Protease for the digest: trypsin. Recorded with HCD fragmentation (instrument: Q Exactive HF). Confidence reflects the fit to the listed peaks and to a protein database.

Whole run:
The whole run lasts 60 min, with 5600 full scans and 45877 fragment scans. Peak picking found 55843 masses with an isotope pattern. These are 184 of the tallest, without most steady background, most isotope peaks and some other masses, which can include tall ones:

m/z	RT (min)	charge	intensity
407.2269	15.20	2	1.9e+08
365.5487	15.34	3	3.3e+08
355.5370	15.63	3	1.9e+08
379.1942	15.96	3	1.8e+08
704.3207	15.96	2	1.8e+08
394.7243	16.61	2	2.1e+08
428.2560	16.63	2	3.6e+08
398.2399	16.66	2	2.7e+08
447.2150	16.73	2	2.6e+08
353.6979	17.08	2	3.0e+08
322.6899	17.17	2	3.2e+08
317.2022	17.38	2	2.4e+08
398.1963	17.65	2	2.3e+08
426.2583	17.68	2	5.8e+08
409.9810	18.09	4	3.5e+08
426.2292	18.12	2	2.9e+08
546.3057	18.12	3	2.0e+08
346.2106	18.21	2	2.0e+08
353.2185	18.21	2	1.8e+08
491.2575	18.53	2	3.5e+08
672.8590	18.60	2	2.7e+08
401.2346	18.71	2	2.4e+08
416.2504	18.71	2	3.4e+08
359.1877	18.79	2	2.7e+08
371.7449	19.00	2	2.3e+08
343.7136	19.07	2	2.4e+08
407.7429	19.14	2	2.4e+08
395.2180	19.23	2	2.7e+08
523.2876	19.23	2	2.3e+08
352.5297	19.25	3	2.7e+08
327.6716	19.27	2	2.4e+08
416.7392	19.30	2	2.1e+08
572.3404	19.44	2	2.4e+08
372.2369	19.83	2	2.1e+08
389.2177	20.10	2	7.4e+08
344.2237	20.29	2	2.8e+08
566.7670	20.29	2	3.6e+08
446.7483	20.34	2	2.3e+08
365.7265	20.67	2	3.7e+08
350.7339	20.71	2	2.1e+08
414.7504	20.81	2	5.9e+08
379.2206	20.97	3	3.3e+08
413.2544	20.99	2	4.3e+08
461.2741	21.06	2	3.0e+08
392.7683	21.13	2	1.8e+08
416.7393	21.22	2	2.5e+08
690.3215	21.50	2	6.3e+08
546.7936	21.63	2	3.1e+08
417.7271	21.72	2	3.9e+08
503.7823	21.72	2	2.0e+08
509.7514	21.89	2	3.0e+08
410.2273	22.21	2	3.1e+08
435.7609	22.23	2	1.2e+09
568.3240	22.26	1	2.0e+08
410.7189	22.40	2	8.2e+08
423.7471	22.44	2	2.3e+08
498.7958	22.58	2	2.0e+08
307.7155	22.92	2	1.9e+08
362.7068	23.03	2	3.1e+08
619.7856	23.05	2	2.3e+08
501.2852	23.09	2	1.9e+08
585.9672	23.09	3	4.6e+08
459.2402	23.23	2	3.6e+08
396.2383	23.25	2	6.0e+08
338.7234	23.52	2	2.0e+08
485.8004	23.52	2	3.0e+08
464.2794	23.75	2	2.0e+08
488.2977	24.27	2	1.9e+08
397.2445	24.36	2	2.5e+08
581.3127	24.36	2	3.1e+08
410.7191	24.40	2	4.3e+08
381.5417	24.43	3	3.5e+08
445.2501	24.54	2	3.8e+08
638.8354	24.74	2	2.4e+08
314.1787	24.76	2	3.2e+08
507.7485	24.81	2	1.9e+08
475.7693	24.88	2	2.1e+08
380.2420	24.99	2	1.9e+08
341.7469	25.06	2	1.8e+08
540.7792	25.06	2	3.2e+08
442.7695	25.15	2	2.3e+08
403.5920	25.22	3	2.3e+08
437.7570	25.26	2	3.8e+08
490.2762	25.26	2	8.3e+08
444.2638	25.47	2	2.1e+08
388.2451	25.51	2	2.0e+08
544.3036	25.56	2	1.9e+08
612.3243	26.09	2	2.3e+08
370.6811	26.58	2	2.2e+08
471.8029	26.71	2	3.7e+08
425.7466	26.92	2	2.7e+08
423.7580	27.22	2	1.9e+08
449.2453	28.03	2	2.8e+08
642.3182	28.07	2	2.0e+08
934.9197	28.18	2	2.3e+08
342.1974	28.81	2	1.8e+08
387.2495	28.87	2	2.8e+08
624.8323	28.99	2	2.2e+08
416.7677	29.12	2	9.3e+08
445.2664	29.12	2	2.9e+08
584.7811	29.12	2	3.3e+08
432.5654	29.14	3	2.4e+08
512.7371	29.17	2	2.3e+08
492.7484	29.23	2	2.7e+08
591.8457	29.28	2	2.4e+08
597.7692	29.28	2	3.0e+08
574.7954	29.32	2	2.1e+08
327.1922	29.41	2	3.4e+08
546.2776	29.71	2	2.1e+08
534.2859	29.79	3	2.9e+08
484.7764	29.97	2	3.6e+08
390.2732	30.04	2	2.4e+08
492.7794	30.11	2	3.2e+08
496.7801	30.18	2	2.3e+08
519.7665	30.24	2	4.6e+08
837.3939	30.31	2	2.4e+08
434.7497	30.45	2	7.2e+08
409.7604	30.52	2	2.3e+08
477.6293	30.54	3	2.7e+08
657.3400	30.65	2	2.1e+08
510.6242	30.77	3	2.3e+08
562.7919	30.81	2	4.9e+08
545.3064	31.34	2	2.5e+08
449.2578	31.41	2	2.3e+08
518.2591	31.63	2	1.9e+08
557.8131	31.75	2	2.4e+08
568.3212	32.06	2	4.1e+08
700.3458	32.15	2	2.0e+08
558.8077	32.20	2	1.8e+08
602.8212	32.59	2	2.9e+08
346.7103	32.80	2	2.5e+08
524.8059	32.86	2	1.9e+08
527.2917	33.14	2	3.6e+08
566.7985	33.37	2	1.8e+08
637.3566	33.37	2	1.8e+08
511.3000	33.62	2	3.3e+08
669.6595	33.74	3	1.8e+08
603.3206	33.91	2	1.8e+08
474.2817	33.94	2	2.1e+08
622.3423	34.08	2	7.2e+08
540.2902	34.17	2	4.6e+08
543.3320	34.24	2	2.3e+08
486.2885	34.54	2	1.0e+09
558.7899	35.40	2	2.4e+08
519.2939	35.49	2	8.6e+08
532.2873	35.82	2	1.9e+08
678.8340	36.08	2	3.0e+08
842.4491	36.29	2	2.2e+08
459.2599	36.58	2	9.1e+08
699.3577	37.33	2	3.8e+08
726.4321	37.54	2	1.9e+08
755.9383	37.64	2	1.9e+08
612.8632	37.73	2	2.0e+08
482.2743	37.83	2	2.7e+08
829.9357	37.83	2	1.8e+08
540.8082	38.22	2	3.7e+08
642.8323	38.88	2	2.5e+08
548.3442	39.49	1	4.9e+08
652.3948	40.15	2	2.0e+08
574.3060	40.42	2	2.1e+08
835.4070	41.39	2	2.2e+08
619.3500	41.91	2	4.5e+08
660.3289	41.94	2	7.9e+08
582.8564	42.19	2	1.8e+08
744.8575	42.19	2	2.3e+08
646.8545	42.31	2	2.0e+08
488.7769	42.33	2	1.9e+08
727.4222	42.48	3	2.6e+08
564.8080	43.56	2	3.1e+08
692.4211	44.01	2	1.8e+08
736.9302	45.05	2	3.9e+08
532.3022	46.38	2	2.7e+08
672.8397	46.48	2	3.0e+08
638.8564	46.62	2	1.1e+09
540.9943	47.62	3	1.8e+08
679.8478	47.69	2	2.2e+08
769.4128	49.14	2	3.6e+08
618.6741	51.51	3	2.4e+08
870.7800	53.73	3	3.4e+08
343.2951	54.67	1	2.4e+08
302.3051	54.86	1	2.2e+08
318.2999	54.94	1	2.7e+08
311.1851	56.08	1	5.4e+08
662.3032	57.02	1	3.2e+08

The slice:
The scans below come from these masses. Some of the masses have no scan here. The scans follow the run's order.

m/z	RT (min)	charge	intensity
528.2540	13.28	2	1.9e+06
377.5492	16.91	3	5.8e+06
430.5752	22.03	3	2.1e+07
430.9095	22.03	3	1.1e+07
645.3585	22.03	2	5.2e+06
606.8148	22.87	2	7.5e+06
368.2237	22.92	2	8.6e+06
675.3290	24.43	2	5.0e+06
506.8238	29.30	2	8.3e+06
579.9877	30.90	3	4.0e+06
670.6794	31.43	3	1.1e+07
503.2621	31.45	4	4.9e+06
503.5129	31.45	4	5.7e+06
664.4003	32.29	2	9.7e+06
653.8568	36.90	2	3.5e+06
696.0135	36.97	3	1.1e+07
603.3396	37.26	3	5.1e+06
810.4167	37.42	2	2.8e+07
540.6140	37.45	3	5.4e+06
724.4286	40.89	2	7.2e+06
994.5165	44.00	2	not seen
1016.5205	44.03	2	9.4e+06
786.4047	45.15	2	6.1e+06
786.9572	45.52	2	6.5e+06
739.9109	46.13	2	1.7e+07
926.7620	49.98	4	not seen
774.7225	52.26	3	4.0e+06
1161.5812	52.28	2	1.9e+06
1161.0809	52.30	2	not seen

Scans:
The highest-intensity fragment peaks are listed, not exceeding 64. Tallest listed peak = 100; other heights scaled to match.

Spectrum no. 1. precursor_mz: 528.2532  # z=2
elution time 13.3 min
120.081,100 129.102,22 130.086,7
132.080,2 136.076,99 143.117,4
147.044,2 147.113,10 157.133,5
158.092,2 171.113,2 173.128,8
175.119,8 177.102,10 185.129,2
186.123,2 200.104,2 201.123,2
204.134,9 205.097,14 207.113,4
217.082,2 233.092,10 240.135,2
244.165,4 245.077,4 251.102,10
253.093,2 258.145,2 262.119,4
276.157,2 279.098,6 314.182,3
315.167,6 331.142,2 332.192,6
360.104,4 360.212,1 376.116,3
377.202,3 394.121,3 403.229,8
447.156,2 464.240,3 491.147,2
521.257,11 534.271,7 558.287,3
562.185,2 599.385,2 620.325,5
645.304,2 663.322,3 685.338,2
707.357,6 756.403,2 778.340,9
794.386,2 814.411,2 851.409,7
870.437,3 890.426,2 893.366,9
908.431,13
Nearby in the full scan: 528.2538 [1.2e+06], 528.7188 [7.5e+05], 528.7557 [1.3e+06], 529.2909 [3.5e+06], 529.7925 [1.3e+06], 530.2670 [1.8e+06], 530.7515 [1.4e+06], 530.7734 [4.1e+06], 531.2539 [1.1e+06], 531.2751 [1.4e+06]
Hits:
1) FGGSSVGSTEK: near certain
Fragment assignments: 120.081 (imm(F)); 129.102 (y1-18); 130.086 (y1-17); 147.113 (y1); 177.102 (a2); 205.097 (b2); 258.145 (y2-18); 262.119 (b3); 276.157 (y2); 331.142 (b4-18); 377.202 (y3); 464.240 (y4); 521.257 (y5); 620.325 (y6); 707.357 (y7); 794.386 (y8); 851.409 (y9); 890.426 (y10-18); 908.431 (y10)

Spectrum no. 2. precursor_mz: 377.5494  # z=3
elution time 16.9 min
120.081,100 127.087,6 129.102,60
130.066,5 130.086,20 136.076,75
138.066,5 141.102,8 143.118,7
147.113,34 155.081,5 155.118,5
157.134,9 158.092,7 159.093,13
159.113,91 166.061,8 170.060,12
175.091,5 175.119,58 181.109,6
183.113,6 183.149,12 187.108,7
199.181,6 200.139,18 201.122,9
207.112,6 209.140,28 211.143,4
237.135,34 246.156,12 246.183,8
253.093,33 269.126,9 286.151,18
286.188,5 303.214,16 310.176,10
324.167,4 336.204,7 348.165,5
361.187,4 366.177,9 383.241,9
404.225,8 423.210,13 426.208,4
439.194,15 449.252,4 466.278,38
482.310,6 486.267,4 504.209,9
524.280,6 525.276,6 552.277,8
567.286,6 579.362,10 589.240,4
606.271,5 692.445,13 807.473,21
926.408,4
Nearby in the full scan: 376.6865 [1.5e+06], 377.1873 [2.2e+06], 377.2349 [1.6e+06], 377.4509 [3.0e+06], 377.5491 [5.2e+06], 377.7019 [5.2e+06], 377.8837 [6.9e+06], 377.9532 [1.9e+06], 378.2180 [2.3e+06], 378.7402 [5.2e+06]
Hits:
1) SVHDLIYKR: near certain
Fragment assignments: 136.076 (imm(Y)); 158.092 (y1-17); 159.113 (a2); 175.119 (y1); 187.108 (b2); 286.188 (y2-17); 303.214 (y2); 324.167 (b3); 366.177 (internal HDL); 439.194 (b4); 449.252 (y3-17); 466.278 (y3); 524.280 (a5); 552.277 (b5); 579.362 (y4); 692.445 (y5); 807.473 (y6)

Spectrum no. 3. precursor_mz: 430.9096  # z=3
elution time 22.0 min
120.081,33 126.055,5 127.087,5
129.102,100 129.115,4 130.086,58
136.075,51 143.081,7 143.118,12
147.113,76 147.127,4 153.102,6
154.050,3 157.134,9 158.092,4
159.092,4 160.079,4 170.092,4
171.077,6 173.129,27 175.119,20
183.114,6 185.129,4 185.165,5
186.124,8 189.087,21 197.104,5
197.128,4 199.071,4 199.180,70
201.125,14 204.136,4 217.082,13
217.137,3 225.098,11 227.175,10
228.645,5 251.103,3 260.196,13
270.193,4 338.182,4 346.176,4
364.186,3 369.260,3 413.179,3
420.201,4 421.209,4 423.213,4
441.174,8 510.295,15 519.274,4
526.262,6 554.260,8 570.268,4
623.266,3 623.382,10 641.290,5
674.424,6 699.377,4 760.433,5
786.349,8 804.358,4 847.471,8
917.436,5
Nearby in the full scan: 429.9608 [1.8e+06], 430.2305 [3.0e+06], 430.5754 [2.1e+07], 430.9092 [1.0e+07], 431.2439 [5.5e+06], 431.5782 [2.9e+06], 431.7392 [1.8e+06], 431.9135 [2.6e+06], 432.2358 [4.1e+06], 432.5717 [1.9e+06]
Hits:
1) ILSESHISYIK selected as M+1: near certain
Fragment assignments: 129.102 (y1-18); 130.086 (y1-17); 136.075 (imm(Y)); 147.113 (y1); 173.129 (internal LS-28); 183.114 (internal LS-18); 189.087 (internal SE-28); 197.104 (internal SH-28); 199.071 (internal SE-18); 199.180 (a2); 201.125 (internal LS); 217.082 (internal SE); 225.098 (internal SH); 227.175 (b2); 251.103 (internal SY); 260.196 (y2); 338.182 (internal SHI); 346.176 (internal ISY-18); 364.186 (internal ISY); 441.174 (internal SESH); 510.295 (y4); 623.382 (y5); 760.433 (y6); 847.471 (y7)

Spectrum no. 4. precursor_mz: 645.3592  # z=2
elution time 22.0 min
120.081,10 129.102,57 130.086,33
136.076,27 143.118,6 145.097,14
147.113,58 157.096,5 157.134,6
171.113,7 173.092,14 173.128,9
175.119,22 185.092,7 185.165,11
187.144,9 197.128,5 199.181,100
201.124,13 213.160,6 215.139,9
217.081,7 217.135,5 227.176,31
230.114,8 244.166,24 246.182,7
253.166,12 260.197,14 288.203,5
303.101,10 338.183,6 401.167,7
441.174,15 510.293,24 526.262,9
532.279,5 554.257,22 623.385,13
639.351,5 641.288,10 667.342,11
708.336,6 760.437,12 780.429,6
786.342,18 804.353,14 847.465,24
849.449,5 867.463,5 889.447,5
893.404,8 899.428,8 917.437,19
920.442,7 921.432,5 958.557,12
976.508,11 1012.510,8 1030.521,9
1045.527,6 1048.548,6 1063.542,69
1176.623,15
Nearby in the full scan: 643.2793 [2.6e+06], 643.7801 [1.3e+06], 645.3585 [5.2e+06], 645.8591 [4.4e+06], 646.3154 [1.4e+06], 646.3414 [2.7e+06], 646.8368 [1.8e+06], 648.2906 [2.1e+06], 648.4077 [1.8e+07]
Hits:
1) ILSESHISYIK: near certain
Fragment assignments: 129.102 (y1-18); 130.086 (y1-17); 136.076 (imm(Y)); 147.113 (y1); 173.128 (internal LS-28); 199.181 (a2); 201.124 (internal LS); 217.081 (internal SE); 227.176 (b2); 260.197 (y2); 338.183 (internal SHI); 441.174 (internal SESH); 510.293 (y4); 532.279 (y9^2); 623.385 (y5); 639.351 (a6); 667.342 (b6); 760.437 (y6); 780.429 (b7); 847.465 (y7); 849.449 (b8-18); 867.463 (b8); 976.508 (y8); 1012.510 (b9-18); 1030.521 (b9); 1045.527 (y9-18); 1063.542 (y9); 1176.623 (y10)

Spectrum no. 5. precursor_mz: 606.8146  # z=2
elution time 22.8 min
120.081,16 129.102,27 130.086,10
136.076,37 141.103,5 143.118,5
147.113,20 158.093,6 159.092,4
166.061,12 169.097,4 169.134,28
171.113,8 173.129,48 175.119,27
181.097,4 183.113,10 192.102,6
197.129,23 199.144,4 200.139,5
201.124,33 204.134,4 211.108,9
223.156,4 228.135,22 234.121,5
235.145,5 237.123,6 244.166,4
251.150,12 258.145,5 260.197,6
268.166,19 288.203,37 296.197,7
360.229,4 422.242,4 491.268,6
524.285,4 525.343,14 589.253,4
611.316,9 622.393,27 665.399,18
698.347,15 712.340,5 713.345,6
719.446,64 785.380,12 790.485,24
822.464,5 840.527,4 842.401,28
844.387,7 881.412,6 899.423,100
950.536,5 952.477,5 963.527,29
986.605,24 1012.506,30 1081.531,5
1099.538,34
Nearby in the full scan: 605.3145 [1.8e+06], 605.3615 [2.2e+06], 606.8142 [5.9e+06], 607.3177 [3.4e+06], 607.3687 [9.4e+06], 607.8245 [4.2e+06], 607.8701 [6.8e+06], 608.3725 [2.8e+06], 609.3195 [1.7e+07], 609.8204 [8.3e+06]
Hits:
1) ISLGGSSSYSVR: near certain
Fragment assignments: 136.076 (imm(Y)); 143.118 (internal LG-28); 158.093 (y1-17); 171.113 (internal LG); 173.129 (a2); 175.119 (y1); 183.113 (b2-18); 201.124 (b2); 228.135 (internal LGG); 258.145 (internal SLG); 296.197 (b3-18); 524.285 (y4); 611.316 (y5); 698.347 (y6); 785.380 (y7); 842.401 (y8); 881.412 (y9-18); 899.423 (y9); 1012.506 (y10); 1081.531 (y11-18); 1099.538 (y11)

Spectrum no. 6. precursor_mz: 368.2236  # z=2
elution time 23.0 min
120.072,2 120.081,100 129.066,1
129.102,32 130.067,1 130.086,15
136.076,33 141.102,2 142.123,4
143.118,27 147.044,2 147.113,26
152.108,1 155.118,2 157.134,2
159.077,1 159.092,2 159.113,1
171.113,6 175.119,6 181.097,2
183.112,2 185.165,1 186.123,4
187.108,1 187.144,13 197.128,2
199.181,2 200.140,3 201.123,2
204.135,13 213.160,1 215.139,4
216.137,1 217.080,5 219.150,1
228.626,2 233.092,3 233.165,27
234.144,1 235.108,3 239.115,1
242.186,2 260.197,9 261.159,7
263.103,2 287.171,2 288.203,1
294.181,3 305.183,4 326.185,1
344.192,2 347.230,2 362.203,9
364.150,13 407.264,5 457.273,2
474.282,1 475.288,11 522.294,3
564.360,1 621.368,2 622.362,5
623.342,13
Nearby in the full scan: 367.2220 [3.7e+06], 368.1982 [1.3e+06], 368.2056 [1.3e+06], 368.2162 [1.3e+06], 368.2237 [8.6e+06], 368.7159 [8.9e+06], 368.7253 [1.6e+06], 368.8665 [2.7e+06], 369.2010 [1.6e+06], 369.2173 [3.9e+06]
Hits:
1) LFLGTGK: near certain
Fragment assignments: 120.081 (imm(F)); 129.102 (y1-18); 130.086 (y1-17); 143.118 (internal LG-28); 147.113 (y1); 159.077 (internal GT); 171.113 (internal LG); 186.123 (y2-18); 187.108 (y2-17); 204.135 (y2); 233.165 (a2); 261.159 (b2); 287.171 (y3-18); 305.183 (y3); 344.192 (y4-18); 362.203 (y4); 457.273 (y5-18); 475.288 (y5); 622.362 (y6)

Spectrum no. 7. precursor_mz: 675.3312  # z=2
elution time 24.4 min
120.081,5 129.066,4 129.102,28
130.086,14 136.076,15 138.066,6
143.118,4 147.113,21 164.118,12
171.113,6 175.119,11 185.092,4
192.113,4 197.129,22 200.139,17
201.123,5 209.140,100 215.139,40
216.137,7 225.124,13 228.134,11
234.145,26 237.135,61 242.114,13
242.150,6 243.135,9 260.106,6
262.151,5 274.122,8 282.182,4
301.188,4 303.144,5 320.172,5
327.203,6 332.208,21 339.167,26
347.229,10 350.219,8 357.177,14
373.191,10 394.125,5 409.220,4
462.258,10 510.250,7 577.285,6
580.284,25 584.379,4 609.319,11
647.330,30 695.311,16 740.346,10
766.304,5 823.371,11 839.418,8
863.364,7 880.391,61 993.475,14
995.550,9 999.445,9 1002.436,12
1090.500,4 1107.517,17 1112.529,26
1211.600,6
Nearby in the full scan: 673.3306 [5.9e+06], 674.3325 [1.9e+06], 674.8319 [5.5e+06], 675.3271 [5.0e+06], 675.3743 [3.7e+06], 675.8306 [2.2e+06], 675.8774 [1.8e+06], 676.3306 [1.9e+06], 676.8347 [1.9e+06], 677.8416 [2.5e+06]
Hits:
1) HVLC[Carbamidomethyl]VYDDLSK selected as M+1: near certain
Fragment assignments: 129.102 (y1-18); 130.086 (y1-17); 136.076 (imm(Y)); 147.113 (y1); 201.123 (internal LS); 209.140 (a2); 216.137 (y2-18); 234.145 (y2); 237.135 (b2); 260.106 (internal C[Carbamidomethyl]V); 274.122 (internal LC[Carbamidomethyl]); 332.208 (b3-18); 347.229 (y3); 350.219 (b3); 373.191 (internal VLC[Carbamidomethyl]); 394.125 (internal YDD); 462.258 (y4); 510.250 (b4); 577.285 (y5); 609.319 (b5); 740.346 (y6); 839.418 (y7); 999.445 (y8); 1002.436 (b8); 1112.529 (y9); 1211.600 (y10)

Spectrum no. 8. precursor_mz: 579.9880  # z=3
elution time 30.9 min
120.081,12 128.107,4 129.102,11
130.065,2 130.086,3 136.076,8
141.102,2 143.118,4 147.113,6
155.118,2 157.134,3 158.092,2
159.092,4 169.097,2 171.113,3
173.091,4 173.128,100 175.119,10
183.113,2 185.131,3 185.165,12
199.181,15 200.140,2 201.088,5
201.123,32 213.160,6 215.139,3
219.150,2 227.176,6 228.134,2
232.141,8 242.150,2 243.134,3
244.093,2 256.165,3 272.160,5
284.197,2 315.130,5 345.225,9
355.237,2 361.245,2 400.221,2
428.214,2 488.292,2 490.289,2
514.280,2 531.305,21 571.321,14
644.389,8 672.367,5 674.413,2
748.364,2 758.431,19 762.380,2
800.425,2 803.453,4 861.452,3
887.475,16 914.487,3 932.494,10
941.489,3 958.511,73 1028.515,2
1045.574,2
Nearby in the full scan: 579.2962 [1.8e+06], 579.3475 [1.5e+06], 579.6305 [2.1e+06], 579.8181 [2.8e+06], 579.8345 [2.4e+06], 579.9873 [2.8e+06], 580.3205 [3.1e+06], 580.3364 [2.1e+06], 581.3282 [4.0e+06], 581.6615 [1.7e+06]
Hits:
1) IVAALLENNQTPEGIR: very likely
Fragment assignments: 158.092 (y1-17); 175.119 (y1); 185.165 (a2); 213.160 (b2); 284.197 (b3); 345.225 (y3); 355.237 (b4); 571.321 (y5); 672.367 (y6); 800.425 (y7); 1028.515 (y9)

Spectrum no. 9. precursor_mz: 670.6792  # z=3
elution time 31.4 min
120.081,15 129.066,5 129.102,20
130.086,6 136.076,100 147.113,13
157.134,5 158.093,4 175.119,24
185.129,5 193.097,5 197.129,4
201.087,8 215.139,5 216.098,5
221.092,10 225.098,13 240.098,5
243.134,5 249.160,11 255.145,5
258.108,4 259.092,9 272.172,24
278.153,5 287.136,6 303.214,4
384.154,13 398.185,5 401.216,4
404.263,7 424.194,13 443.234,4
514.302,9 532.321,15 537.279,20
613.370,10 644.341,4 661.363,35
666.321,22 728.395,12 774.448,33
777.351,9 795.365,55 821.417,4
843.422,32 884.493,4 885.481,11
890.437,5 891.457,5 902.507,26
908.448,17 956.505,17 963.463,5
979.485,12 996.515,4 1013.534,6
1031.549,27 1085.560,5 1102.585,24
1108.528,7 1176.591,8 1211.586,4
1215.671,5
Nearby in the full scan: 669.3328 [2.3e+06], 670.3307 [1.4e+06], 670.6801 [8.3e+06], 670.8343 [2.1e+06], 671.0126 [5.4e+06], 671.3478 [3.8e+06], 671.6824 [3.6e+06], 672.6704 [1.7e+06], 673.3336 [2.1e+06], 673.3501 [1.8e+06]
Hits:
1) HSQAIEELAEQLEQTKR: near certain
Fragment assignments: 157.134 (internal AI-28); 158.093 (y1-17); 175.119 (y1); 185.129 (internal AI); 201.087 (internal AE); 215.139 (internal IE-28); 216.098 (internal SQ); 225.098 (b2); 240.098 (internal EQ-18); 243.134 (internal IE); 258.108 (internal EQ); 259.092 (internal EE); 287.136 (internal SQA); 303.214 (y2); 398.185 (b7^2); 404.263 (y3); 424.194 (b4); 532.321 (y4); 537.279 (b5); 644.341 (y5-17); 661.363 (y5); 666.321 (b6); 774.448 (y6); 777.351 (b7-18); 795.365 (b7); 884.493 (y7-18); 885.481 (y7-17); 890.437 (b8-18); 902.507 (y7); 908.448 (b8); 979.485 (b9); 1013.534 (y8-18); 1031.549 (y8); 1085.560 (y9-17); 1102.585 (y9); 1108.528 (b10); 1215.671 (y10)
Another precursor seems to contribute: YGYIDDVIEPR/2 at m/z 670.33, with 221.092 (b2); 272.172 (y2); 384.154 (b3); 401.216 (y3); 514.302 (y4); 613.370 (y5); 728.395 (y6); 843.422 (y7); 956.505 (y8); 1176.591 (y10)

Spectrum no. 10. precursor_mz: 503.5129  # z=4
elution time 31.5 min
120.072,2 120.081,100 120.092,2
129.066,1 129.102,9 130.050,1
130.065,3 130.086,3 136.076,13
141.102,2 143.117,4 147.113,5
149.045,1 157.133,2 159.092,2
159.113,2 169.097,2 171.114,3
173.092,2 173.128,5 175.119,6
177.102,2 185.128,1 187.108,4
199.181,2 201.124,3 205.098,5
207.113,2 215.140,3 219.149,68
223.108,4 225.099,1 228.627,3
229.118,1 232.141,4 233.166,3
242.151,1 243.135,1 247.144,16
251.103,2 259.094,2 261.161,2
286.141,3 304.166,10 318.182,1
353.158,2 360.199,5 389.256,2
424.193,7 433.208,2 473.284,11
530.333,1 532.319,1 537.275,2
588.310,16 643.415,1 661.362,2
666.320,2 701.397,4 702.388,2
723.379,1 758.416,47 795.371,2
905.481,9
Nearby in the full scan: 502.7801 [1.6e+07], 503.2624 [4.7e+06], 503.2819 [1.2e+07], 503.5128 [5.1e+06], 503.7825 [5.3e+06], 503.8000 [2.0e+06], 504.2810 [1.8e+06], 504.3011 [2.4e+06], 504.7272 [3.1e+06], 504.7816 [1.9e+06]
Hits:
1) HSQAIEELAEQLEQTKR selected as M+1: very likely
Fragment assignments: 175.119 (y1); 225.099 (b2); 353.158 (b3); 424.193 (b4); 532.319 (y4); 537.275 (b5); 661.362 (y5); 666.320 (b6); 795.371 (b7)

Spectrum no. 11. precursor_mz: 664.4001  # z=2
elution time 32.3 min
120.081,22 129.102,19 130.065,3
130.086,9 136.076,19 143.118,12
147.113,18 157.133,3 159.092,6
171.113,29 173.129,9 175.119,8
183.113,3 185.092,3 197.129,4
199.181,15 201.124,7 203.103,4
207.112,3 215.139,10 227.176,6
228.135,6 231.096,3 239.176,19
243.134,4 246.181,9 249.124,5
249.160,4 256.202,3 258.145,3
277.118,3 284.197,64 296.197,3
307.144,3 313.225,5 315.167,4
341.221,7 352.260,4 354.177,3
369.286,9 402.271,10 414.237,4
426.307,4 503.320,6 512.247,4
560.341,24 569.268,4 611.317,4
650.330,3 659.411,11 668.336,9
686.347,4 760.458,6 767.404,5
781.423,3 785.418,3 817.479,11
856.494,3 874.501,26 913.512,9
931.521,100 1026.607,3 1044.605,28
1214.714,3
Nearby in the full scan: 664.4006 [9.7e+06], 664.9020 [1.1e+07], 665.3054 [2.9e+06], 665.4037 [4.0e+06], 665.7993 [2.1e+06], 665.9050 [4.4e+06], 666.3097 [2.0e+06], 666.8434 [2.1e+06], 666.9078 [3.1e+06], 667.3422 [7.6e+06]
Hits:
1) LGLLGGGTVGTGVVK: near certain
Fragment assignments: 129.102 (y1-18); 130.086 (y1-17); 143.118 (a2); 147.113 (y1); 171.113 (b2); 173.129 (internal TV-28); 183.113 (internal TV-18); 199.181 (internal LL-28); 201.124 (internal TV); 227.176 (internal LL); 228.135 (internal LGG); 246.181 (y2); 256.202 (a3); 258.145 (internal GTV); 284.197 (b3); 315.167 (internal GGTV); 341.221 (internal GLLG); 402.271 (y4); 503.320 (y5); 560.341 (y6); 659.411 (y7); 760.458 (y8); 817.479 (y9); 856.494 (y10-18); 874.501 (y10); 913.512 (y11-18); 931.521 (y11); 1044.605 (y12); 1214.714 (y14)

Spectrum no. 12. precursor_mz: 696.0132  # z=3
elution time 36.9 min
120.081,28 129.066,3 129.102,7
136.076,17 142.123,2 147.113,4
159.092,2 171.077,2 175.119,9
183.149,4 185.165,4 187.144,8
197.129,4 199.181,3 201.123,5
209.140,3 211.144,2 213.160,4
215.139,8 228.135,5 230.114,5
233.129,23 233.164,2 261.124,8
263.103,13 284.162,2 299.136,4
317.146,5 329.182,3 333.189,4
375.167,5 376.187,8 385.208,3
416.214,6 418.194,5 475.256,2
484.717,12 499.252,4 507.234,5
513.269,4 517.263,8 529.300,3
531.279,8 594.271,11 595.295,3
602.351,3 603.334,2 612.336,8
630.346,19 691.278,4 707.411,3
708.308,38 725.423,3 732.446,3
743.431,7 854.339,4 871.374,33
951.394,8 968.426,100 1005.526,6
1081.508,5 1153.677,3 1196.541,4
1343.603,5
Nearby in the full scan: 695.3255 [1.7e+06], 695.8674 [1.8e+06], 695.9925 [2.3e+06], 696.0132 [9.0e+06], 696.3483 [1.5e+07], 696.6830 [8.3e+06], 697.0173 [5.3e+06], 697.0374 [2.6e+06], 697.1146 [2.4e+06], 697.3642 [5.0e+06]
Hits: no confident match

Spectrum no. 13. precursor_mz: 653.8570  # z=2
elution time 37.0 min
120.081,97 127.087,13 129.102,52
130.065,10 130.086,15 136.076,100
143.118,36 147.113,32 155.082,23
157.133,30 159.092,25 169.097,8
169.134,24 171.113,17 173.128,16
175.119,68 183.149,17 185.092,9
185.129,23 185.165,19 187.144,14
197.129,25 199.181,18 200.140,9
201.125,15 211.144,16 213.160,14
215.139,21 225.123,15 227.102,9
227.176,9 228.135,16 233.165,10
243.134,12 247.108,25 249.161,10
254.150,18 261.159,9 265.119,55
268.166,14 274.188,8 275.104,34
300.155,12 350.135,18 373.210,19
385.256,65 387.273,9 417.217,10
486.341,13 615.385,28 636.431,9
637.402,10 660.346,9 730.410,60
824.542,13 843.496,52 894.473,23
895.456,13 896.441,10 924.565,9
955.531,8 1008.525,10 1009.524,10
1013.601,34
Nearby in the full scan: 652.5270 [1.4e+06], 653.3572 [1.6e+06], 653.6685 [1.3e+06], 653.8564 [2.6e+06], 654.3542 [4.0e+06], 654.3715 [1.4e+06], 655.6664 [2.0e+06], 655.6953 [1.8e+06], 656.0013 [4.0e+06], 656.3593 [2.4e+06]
Hits:
1) EYGLIDEVIVR selected as M+1: near certain
Fragment assignments: 136.076 (imm(Y)); 175.119 (y1); 265.119 (a2); 274.188 (y2); 275.104 (b2-18); 350.135 (b3); 387.273 (y3); 486.341 (y4); 615.385 (y5); 730.410 (y6); 843.496 (y7); 1013.601 (y9)

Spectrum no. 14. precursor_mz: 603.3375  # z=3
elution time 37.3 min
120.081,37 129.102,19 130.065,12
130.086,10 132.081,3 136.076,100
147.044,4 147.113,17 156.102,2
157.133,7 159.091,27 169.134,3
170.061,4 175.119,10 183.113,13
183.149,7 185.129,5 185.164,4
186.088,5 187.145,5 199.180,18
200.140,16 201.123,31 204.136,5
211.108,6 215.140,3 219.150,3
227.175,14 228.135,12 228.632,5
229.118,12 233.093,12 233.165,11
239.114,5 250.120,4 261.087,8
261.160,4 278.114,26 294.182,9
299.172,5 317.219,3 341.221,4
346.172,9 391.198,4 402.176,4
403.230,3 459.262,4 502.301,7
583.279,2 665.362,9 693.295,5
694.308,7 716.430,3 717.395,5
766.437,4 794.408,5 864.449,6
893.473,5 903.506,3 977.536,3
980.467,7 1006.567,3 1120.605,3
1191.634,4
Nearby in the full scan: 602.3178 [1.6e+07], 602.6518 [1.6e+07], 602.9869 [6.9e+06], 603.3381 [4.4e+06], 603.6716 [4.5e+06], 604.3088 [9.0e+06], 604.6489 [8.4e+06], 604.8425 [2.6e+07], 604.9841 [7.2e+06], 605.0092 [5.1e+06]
Hits:
1) YNILLANIQEDKVFK: toss-up
2) YNLLLANIQEDKVFK: toss-up
Mass alone cannot separate the I and L versions.
Fragment assignments (top candidate): 120.081 (imm(F)); 129.102 (y1-18); 130.086 (y1-17); 136.076 (imm(Y)); 147.113 (y1); 250.120 (a2); 261.087 (b2-17); 278.114 (b2); 294.182 (y2); 299.172 (internal LAN); 341.221 (internal NIL); 391.198 (b3); 893.473 (y7); 1006.567 (y8); 1120.605 (y9); 1191.634 (y10)
Another precursor seems to contribute: THYYQPLWTLVGAGAK/3 at m/z 602.32, with 239.114 (b2); 402.176 (b3); 403.230 (y5); 502.301 (y6); 693.295 (b5); 716.430 (y8)

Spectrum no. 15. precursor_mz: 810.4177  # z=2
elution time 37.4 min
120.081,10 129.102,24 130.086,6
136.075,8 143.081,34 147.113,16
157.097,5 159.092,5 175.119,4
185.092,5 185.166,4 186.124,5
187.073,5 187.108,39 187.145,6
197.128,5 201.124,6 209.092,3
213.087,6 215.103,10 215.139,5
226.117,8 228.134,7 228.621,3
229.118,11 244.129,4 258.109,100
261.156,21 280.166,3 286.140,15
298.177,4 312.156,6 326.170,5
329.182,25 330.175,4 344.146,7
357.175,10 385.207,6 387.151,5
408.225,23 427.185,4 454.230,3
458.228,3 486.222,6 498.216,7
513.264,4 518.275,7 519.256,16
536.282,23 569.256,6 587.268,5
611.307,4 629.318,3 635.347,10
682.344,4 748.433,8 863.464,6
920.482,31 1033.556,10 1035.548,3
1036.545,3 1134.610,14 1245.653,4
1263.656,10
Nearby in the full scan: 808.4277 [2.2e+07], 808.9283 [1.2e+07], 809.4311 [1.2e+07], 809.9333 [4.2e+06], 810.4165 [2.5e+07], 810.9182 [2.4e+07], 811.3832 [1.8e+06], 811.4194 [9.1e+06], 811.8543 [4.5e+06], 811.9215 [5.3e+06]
Hits:
1) AADVETLGDLVQFNK: near certain
Fragment assignments: 120.081 (imm(F)); 129.102 (y1-18); 130.086 (y1-17); 143.081 (b2); 147.113 (y1); 187.073 (internal AD); 187.108 (internal DV-28); 187.145 (internal TL-28); 197.128 (internal TL-18); 201.124 (internal VE-28); 215.103 (internal DV); 215.139 (internal TL); 228.134 (internal VQ); 229.118 (internal VE); 244.129 (y2-17); 258.109 (b3); 261.156 (y2); 286.140 (internal ADV); 329.182 (a4); 344.146 (internal DVE); 357.175 (b4); 385.207 (internal GDLV); 408.225 (y3); 458.228 (a5); 486.222 (b5); 518.275 (y4-18); 519.256 (y4-17); 536.282 (y4); 569.256 (b6-18); 587.268 (b6); 635.347 (y5); 682.344 (b7-18); 748.433 (y6); 863.464 (y7); 920.482 (y8); 1033.556 (y9); 1134.610 (y10); 1245.653 (y11-18); 1263.656 (y11)

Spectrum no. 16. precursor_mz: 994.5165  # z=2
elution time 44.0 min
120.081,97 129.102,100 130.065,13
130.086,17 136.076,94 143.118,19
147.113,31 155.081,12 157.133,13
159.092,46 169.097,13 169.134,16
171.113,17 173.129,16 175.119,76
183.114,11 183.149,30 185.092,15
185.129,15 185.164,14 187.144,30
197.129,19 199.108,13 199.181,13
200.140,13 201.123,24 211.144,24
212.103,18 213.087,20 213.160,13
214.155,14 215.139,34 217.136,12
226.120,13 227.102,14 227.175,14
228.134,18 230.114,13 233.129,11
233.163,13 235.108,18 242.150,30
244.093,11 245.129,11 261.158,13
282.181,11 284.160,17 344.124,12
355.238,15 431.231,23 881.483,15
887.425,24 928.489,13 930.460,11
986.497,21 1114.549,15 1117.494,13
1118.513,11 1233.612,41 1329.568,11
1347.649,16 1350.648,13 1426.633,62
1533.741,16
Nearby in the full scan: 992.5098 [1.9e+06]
Hits:
1) QLIVWNPEAEEILGGYR selected as M+1: toss-up
Fragment assignments: 136.076 (imm(Y)); 159.092 (imm(W)); 175.119 (y1); 214.155 (a2); 228.134 (internal LGG); 242.150 (b2); 355.238 (b3); 1233.612 (y11); 1347.649 (y12); 1533.741 (y13)

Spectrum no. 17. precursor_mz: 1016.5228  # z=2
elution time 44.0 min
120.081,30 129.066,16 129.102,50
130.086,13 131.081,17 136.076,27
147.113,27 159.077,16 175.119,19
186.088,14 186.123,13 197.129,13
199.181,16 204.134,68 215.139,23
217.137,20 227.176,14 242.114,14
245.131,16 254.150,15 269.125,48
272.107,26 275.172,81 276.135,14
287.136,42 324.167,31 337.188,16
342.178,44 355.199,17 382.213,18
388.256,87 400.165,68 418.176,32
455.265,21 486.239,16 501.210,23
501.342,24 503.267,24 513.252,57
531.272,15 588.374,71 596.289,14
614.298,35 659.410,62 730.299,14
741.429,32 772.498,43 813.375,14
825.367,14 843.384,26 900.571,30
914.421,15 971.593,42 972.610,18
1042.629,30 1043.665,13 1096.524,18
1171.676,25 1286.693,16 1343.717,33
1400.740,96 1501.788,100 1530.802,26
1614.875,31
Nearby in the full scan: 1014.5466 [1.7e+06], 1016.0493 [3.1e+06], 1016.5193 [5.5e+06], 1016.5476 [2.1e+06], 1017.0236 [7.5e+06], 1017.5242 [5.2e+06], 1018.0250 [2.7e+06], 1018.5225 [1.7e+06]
Hits: no peptide assigned

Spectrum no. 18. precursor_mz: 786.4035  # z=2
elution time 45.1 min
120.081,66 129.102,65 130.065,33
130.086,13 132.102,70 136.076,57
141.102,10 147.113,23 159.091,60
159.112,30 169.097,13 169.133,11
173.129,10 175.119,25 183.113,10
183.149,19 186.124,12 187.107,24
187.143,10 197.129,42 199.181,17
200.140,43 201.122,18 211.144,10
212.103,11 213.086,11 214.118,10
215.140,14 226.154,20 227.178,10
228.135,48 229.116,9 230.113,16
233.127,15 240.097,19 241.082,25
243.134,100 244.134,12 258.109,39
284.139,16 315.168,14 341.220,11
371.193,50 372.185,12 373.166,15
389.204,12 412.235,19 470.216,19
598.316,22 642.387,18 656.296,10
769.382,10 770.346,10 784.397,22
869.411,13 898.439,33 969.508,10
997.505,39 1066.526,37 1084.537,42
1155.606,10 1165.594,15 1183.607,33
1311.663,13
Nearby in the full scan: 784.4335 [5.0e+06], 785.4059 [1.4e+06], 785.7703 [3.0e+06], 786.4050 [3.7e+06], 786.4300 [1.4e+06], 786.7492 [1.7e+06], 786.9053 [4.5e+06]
Hits:
1) KPWWWNVSVQEL: near certain
Fragment assignments: 132.102 (y1); 159.091 (imm(W)); 226.154 (b2); 243.134 (y2-18); 315.168 (internal SVQ); 371.193 (y3-18); 389.204 (y3); 412.235 (b3); 470.216 (internal PWW); 598.316 (b4); 656.296 (internal PWWW); 770.346 (internal PWWWN); 784.397 (b5); 869.411 (internal PWWWNV); 898.439 (b6); 969.508 (a7); 997.505 (b7); 1066.526 (b8-18); 1084.537 (b8); 1155.606 (a9); 1165.594 (b9-18); 1183.607 (b9); 1311.663 (b10)

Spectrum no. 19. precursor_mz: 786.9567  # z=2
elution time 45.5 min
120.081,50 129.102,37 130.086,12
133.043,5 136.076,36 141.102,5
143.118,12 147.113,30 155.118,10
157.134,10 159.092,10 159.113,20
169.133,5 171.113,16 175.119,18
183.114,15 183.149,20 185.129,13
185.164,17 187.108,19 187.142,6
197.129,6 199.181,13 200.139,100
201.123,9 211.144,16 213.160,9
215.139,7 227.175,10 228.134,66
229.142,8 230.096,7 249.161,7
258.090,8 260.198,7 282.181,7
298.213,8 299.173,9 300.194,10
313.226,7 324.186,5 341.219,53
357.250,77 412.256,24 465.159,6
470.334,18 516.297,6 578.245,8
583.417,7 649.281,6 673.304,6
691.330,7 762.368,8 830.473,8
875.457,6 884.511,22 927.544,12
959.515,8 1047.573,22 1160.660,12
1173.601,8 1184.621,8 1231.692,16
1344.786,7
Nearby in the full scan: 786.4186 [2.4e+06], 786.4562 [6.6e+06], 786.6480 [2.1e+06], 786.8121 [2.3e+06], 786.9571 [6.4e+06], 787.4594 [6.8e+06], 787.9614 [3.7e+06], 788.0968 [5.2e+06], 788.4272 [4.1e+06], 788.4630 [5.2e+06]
Hits:
1) NLLALYGEDILPIK selected as M+1: near certain
Fragment assignments: 129.102 (y1-18); 130.086 (y1-17); 136.076 (imm(Y)); 147.113 (y1); 157.134 (internal LA-28); 183.149 (internal LP-28); 185.129 (internal LA); 199.181 (internal LL-28); 200.139 (a2); 211.144 (internal LP); 227.175 (internal LL); 228.134 (b2); 260.198 (y2); 298.213 (internal LLA); 313.226 (a3); 341.219 (b3); 357.250 (y3); 412.256 (b4); 465.159 (internal YGED); 470.334 (y4); 583.417 (y5); 884.511 (y8); 1047.573 (y9); 1160.660 (y10); 1231.692 (y11); 1344.786 (y12)

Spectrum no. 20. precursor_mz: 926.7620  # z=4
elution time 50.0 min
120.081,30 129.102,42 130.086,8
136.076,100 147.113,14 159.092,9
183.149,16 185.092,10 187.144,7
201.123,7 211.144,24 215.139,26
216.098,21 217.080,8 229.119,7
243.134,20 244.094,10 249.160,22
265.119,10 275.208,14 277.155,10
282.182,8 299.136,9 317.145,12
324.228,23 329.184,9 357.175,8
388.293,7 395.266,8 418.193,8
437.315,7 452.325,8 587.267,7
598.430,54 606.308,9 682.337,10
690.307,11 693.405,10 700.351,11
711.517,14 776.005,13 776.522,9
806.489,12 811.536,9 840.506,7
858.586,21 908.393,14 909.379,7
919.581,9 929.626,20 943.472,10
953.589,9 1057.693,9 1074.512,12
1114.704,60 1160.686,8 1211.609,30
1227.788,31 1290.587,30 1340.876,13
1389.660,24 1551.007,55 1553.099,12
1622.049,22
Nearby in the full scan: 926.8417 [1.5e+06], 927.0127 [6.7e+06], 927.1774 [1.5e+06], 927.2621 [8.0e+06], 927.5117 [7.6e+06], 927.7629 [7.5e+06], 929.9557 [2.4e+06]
Hits:
1) LENETLKDMSEVYTTNTIAPLLLGQAFLPLLKK: near certain
Fragment assignments: 120.081 (imm(F)); 129.102 (y1-18); 130.086 (y1-17); 136.076 (imm(Y)); 147.113 (y1); 183.149 (internal PL-28); 201.123 (internal EV-28); 211.144 (internal PL); 215.139 (a2); 216.098 (internal TN); 217.080 (internal SE); 229.119 (internal EV); 243.134 (b2); 244.094 (internal EN); 265.119 (internal YT); 275.208 (y2); 282.182 (internal IAP); 299.136 (internal TTN-18); 317.145 (internal TTN); 324.228 (internal PLL); 329.184 (a3); 357.175 (b3); 388.293 (y3); 395.266 (internal IAPL); 418.193 (internal TTNT); 437.315 (internal PLLL); 452.325 (internal PLLK); 587.267 (b5); 598.430 (y5); 682.337 (b6-18); 700.351 (b6); 711.517 (y6); 776.005 (y14^2); 811.536 (y15^2); 858.586 (y7); 929.626 (y8); 943.472 (b8); 1057.693 (y9); 1074.512 (b9); 1114.704 (y10); 1227.788 (y11); 1290.587 (b11); 1340.876 (y12); 1389.660 (b12); 1551.007 (y14); 1622.049 (y15)

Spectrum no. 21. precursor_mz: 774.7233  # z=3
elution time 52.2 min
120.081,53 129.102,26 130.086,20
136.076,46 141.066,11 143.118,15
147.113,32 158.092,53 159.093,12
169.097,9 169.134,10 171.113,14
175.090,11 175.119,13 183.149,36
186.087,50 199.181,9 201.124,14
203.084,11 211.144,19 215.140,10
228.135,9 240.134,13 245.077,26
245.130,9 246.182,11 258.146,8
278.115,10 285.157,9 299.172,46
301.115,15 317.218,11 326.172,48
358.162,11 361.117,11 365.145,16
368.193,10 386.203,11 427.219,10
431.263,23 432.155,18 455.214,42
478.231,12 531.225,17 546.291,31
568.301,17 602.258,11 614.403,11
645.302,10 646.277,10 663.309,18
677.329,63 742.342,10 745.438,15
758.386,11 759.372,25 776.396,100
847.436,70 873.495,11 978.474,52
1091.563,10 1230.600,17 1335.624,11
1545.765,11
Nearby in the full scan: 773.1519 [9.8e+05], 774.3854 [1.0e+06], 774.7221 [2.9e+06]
Hits:
1) NALSYNLPIDELMAVMDNAVK selected as M+1: near certain
Fragment assignments: 129.102 (y1-18); 130.086 (y1-17); 136.076 (imm(Y)); 143.118 (internal AV-28); 147.113 (y1); 158.092 (a2); 171.113 (internal AV); 175.090 (internal MA-28); 183.149 (internal LP-28); 186.087 (b2); 201.124 (internal LS); 203.084 (internal MA); 211.144 (internal LP); 228.135 (internal NL); 245.077 (internal DE); 245.130 (internal LM); 246.182 (y2); 278.115 (internal YN); 285.157 (internal NAV); 299.172 (b3); 301.115 (internal DNA); 317.218 (y3); 326.172 (internal PID); 358.162 (internal IDE); 361.117 (internal MDN); 365.145 (internal SYN); 368.193 (b4-18); 386.203 (b4); 431.263 (y4); 432.155 (internal MDNA); 455.214 (internal PIDE); 478.231 (internal LSYN); 546.291 (y5); 568.301 (internal PIDEL); 645.302 (b6-18); 663.309 (b6); 677.329 (y6); 758.386 (b7-18); 759.372 (b7-17); 776.396 (b7); 847.436 (y8); 978.474 (y9); 1091.563 (y10); 1230.600 (b11); 1335.624 (y12); 1545.765 (b14)

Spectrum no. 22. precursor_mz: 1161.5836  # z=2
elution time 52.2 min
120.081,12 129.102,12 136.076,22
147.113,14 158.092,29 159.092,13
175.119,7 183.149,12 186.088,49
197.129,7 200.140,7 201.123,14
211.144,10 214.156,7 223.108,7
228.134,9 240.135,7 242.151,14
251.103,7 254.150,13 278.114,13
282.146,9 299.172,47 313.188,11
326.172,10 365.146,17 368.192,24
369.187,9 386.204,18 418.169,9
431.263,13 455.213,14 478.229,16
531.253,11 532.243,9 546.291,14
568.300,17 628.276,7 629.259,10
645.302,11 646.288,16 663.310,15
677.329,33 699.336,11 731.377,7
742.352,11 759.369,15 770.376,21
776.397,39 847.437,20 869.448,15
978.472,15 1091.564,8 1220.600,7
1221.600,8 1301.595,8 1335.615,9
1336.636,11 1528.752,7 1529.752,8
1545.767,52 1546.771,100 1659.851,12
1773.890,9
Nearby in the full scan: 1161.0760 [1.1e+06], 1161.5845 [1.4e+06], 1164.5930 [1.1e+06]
Hits:
1) NALSYNLPIDELMAVMDNAVK selected as M+1: near certain
Fragment assignments: 129.102 (y1-18); 136.076 (imm(Y)); 147.113 (y1); 158.092 (a2); 183.149 (internal LP-28); 186.088 (b2); 200.140 (internal NL-28); 201.123 (internal LS); 211.144 (internal LP); 223.108 (internal SY-28); 228.134 (internal NL); 251.103 (internal SY); 278.114 (internal YN); 282.146 (b3-17); 299.172 (b3); 326.172 (internal PID); 365.146 (internal SYN); 368.192 (b4-18); 386.204 (b4); 431.263 (y4); 455.213 (internal PIDE); 478.229 (internal LSYN); 531.253 (b5-18); 532.243 (b5-17); 546.291 (y5); 568.300 (internal PIDEL); 645.302 (b6-18); 646.288 (b6-17); 663.310 (b6); 677.329 (y6); 699.336 (internal PIDELM); 759.369 (b7-17); 776.397 (b7); 847.437 (y8); 978.472 (y9); 1091.564 (y10); 1220.600 (y11); 1221.600 (y11 13C); 1335.615 (y12); 1528.752 (b14-17); 1529.752 (b14-17 13C); 1545.767 (b14); 1546.771 (b14 13C)

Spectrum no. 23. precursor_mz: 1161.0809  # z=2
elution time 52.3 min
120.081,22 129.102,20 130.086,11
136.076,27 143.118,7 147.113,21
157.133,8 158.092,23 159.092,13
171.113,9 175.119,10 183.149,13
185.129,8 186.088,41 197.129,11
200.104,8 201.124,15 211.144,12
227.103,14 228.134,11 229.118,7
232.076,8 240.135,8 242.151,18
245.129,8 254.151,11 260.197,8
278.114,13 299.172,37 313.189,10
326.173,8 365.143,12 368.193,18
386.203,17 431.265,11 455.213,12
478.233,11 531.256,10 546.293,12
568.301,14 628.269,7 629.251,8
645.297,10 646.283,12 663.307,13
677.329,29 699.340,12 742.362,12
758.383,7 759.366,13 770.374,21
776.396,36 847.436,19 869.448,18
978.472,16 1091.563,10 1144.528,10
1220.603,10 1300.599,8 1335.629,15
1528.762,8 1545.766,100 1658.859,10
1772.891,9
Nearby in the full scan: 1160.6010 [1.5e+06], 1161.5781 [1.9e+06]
Hits:
1) NALSYNLPIDELMAVMDNAVK: near certain
Fragment assignments: 129.102 (y1-18); 130.086 (y1-17); 136.076 (imm(Y)); 143.118 (internal AV-28); 147.113 (y1); 157.133 (internal AL-28); 158.092 (a2); 171.113 (internal AV); 183.149 (internal LP-28); 185.129 (internal AL); 186.088 (b2); 201.124 (internal LS); 211.144 (internal LP); 228.134 (internal NL); 229.118 (internal ID); 278.114 (internal YN); 299.172 (b3); 326.173 (internal PID); 365.143 (internal SYN); 368.193 (b4-18); 386.203 (b4); 431.265 (y4); 455.213 (internal PIDE); 478.233 (internal LSYN); 531.256 (b5-18); 546.293 (y5); 568.301 (internal PIDEL); 645.297 (b6-18); 646.283 (b6-17); 663.307 (b6); 677.329 (y6); 699.340 (internal PIDELM); 758.383 (b7-18); 759.366 (b7-17); 776.396 (b7); 847.436 (y8); 978.472 (y9); 1091.563 (y10); 1220.603 (y11); 1335.629 (y12); 1545.766 (b14); 1658.859 (y15); 1772.891 (y16)

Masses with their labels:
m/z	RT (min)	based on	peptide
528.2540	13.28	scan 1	FGGSSVGSTEK
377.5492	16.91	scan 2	SVHDLIYKR
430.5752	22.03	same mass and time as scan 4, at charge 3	ILSESHISYIK
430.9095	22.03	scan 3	ILSESHISYIK selected as M+1
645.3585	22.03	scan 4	ILSESHISYIK
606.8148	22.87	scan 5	ISLGGSSSYSVR
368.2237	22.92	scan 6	LFLGTGK
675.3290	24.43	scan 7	HVLC[Carbamidomethyl]VYDDLSK selected as M+1
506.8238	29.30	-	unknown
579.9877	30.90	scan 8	IVAALLENNQTPEGIR
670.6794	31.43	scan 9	HSQAIEELAEQLEQTKR
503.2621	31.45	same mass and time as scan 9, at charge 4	HSQAIEELAEQLEQTKR
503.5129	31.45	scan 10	HSQAIEELAEQLEQTKR selected as M+1
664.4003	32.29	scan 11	LGLLGGGTVGTGVVK
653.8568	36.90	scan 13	EYGLIDEVIVR selected as M+1
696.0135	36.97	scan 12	unknown
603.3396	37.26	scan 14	YNILLANIQEDKVFK (I or L uncertain)
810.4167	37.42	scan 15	AADVETLGDLVQFNK
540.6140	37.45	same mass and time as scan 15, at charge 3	AADVETLGDLVQFNK
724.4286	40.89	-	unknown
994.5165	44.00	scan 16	QLIVWNPEAEEILGGYR selected as M+1 (only a guess)
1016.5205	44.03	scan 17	unknown
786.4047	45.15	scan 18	KPWWWNVSVQEL
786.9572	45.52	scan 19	NLLALYGEDILPIK selected as M+1
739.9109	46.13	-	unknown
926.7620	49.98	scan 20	LENETLKDMSEVYTTNTIAPLLLGQAFLPLLKK
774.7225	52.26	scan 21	NALSYNLPIDELMAVMDNAVK selected as M+1
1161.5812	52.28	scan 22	NALSYNLPIDELMAVMDNAVK selected as M+1
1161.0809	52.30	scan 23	NALSYNLPIDELMAVMDNAVK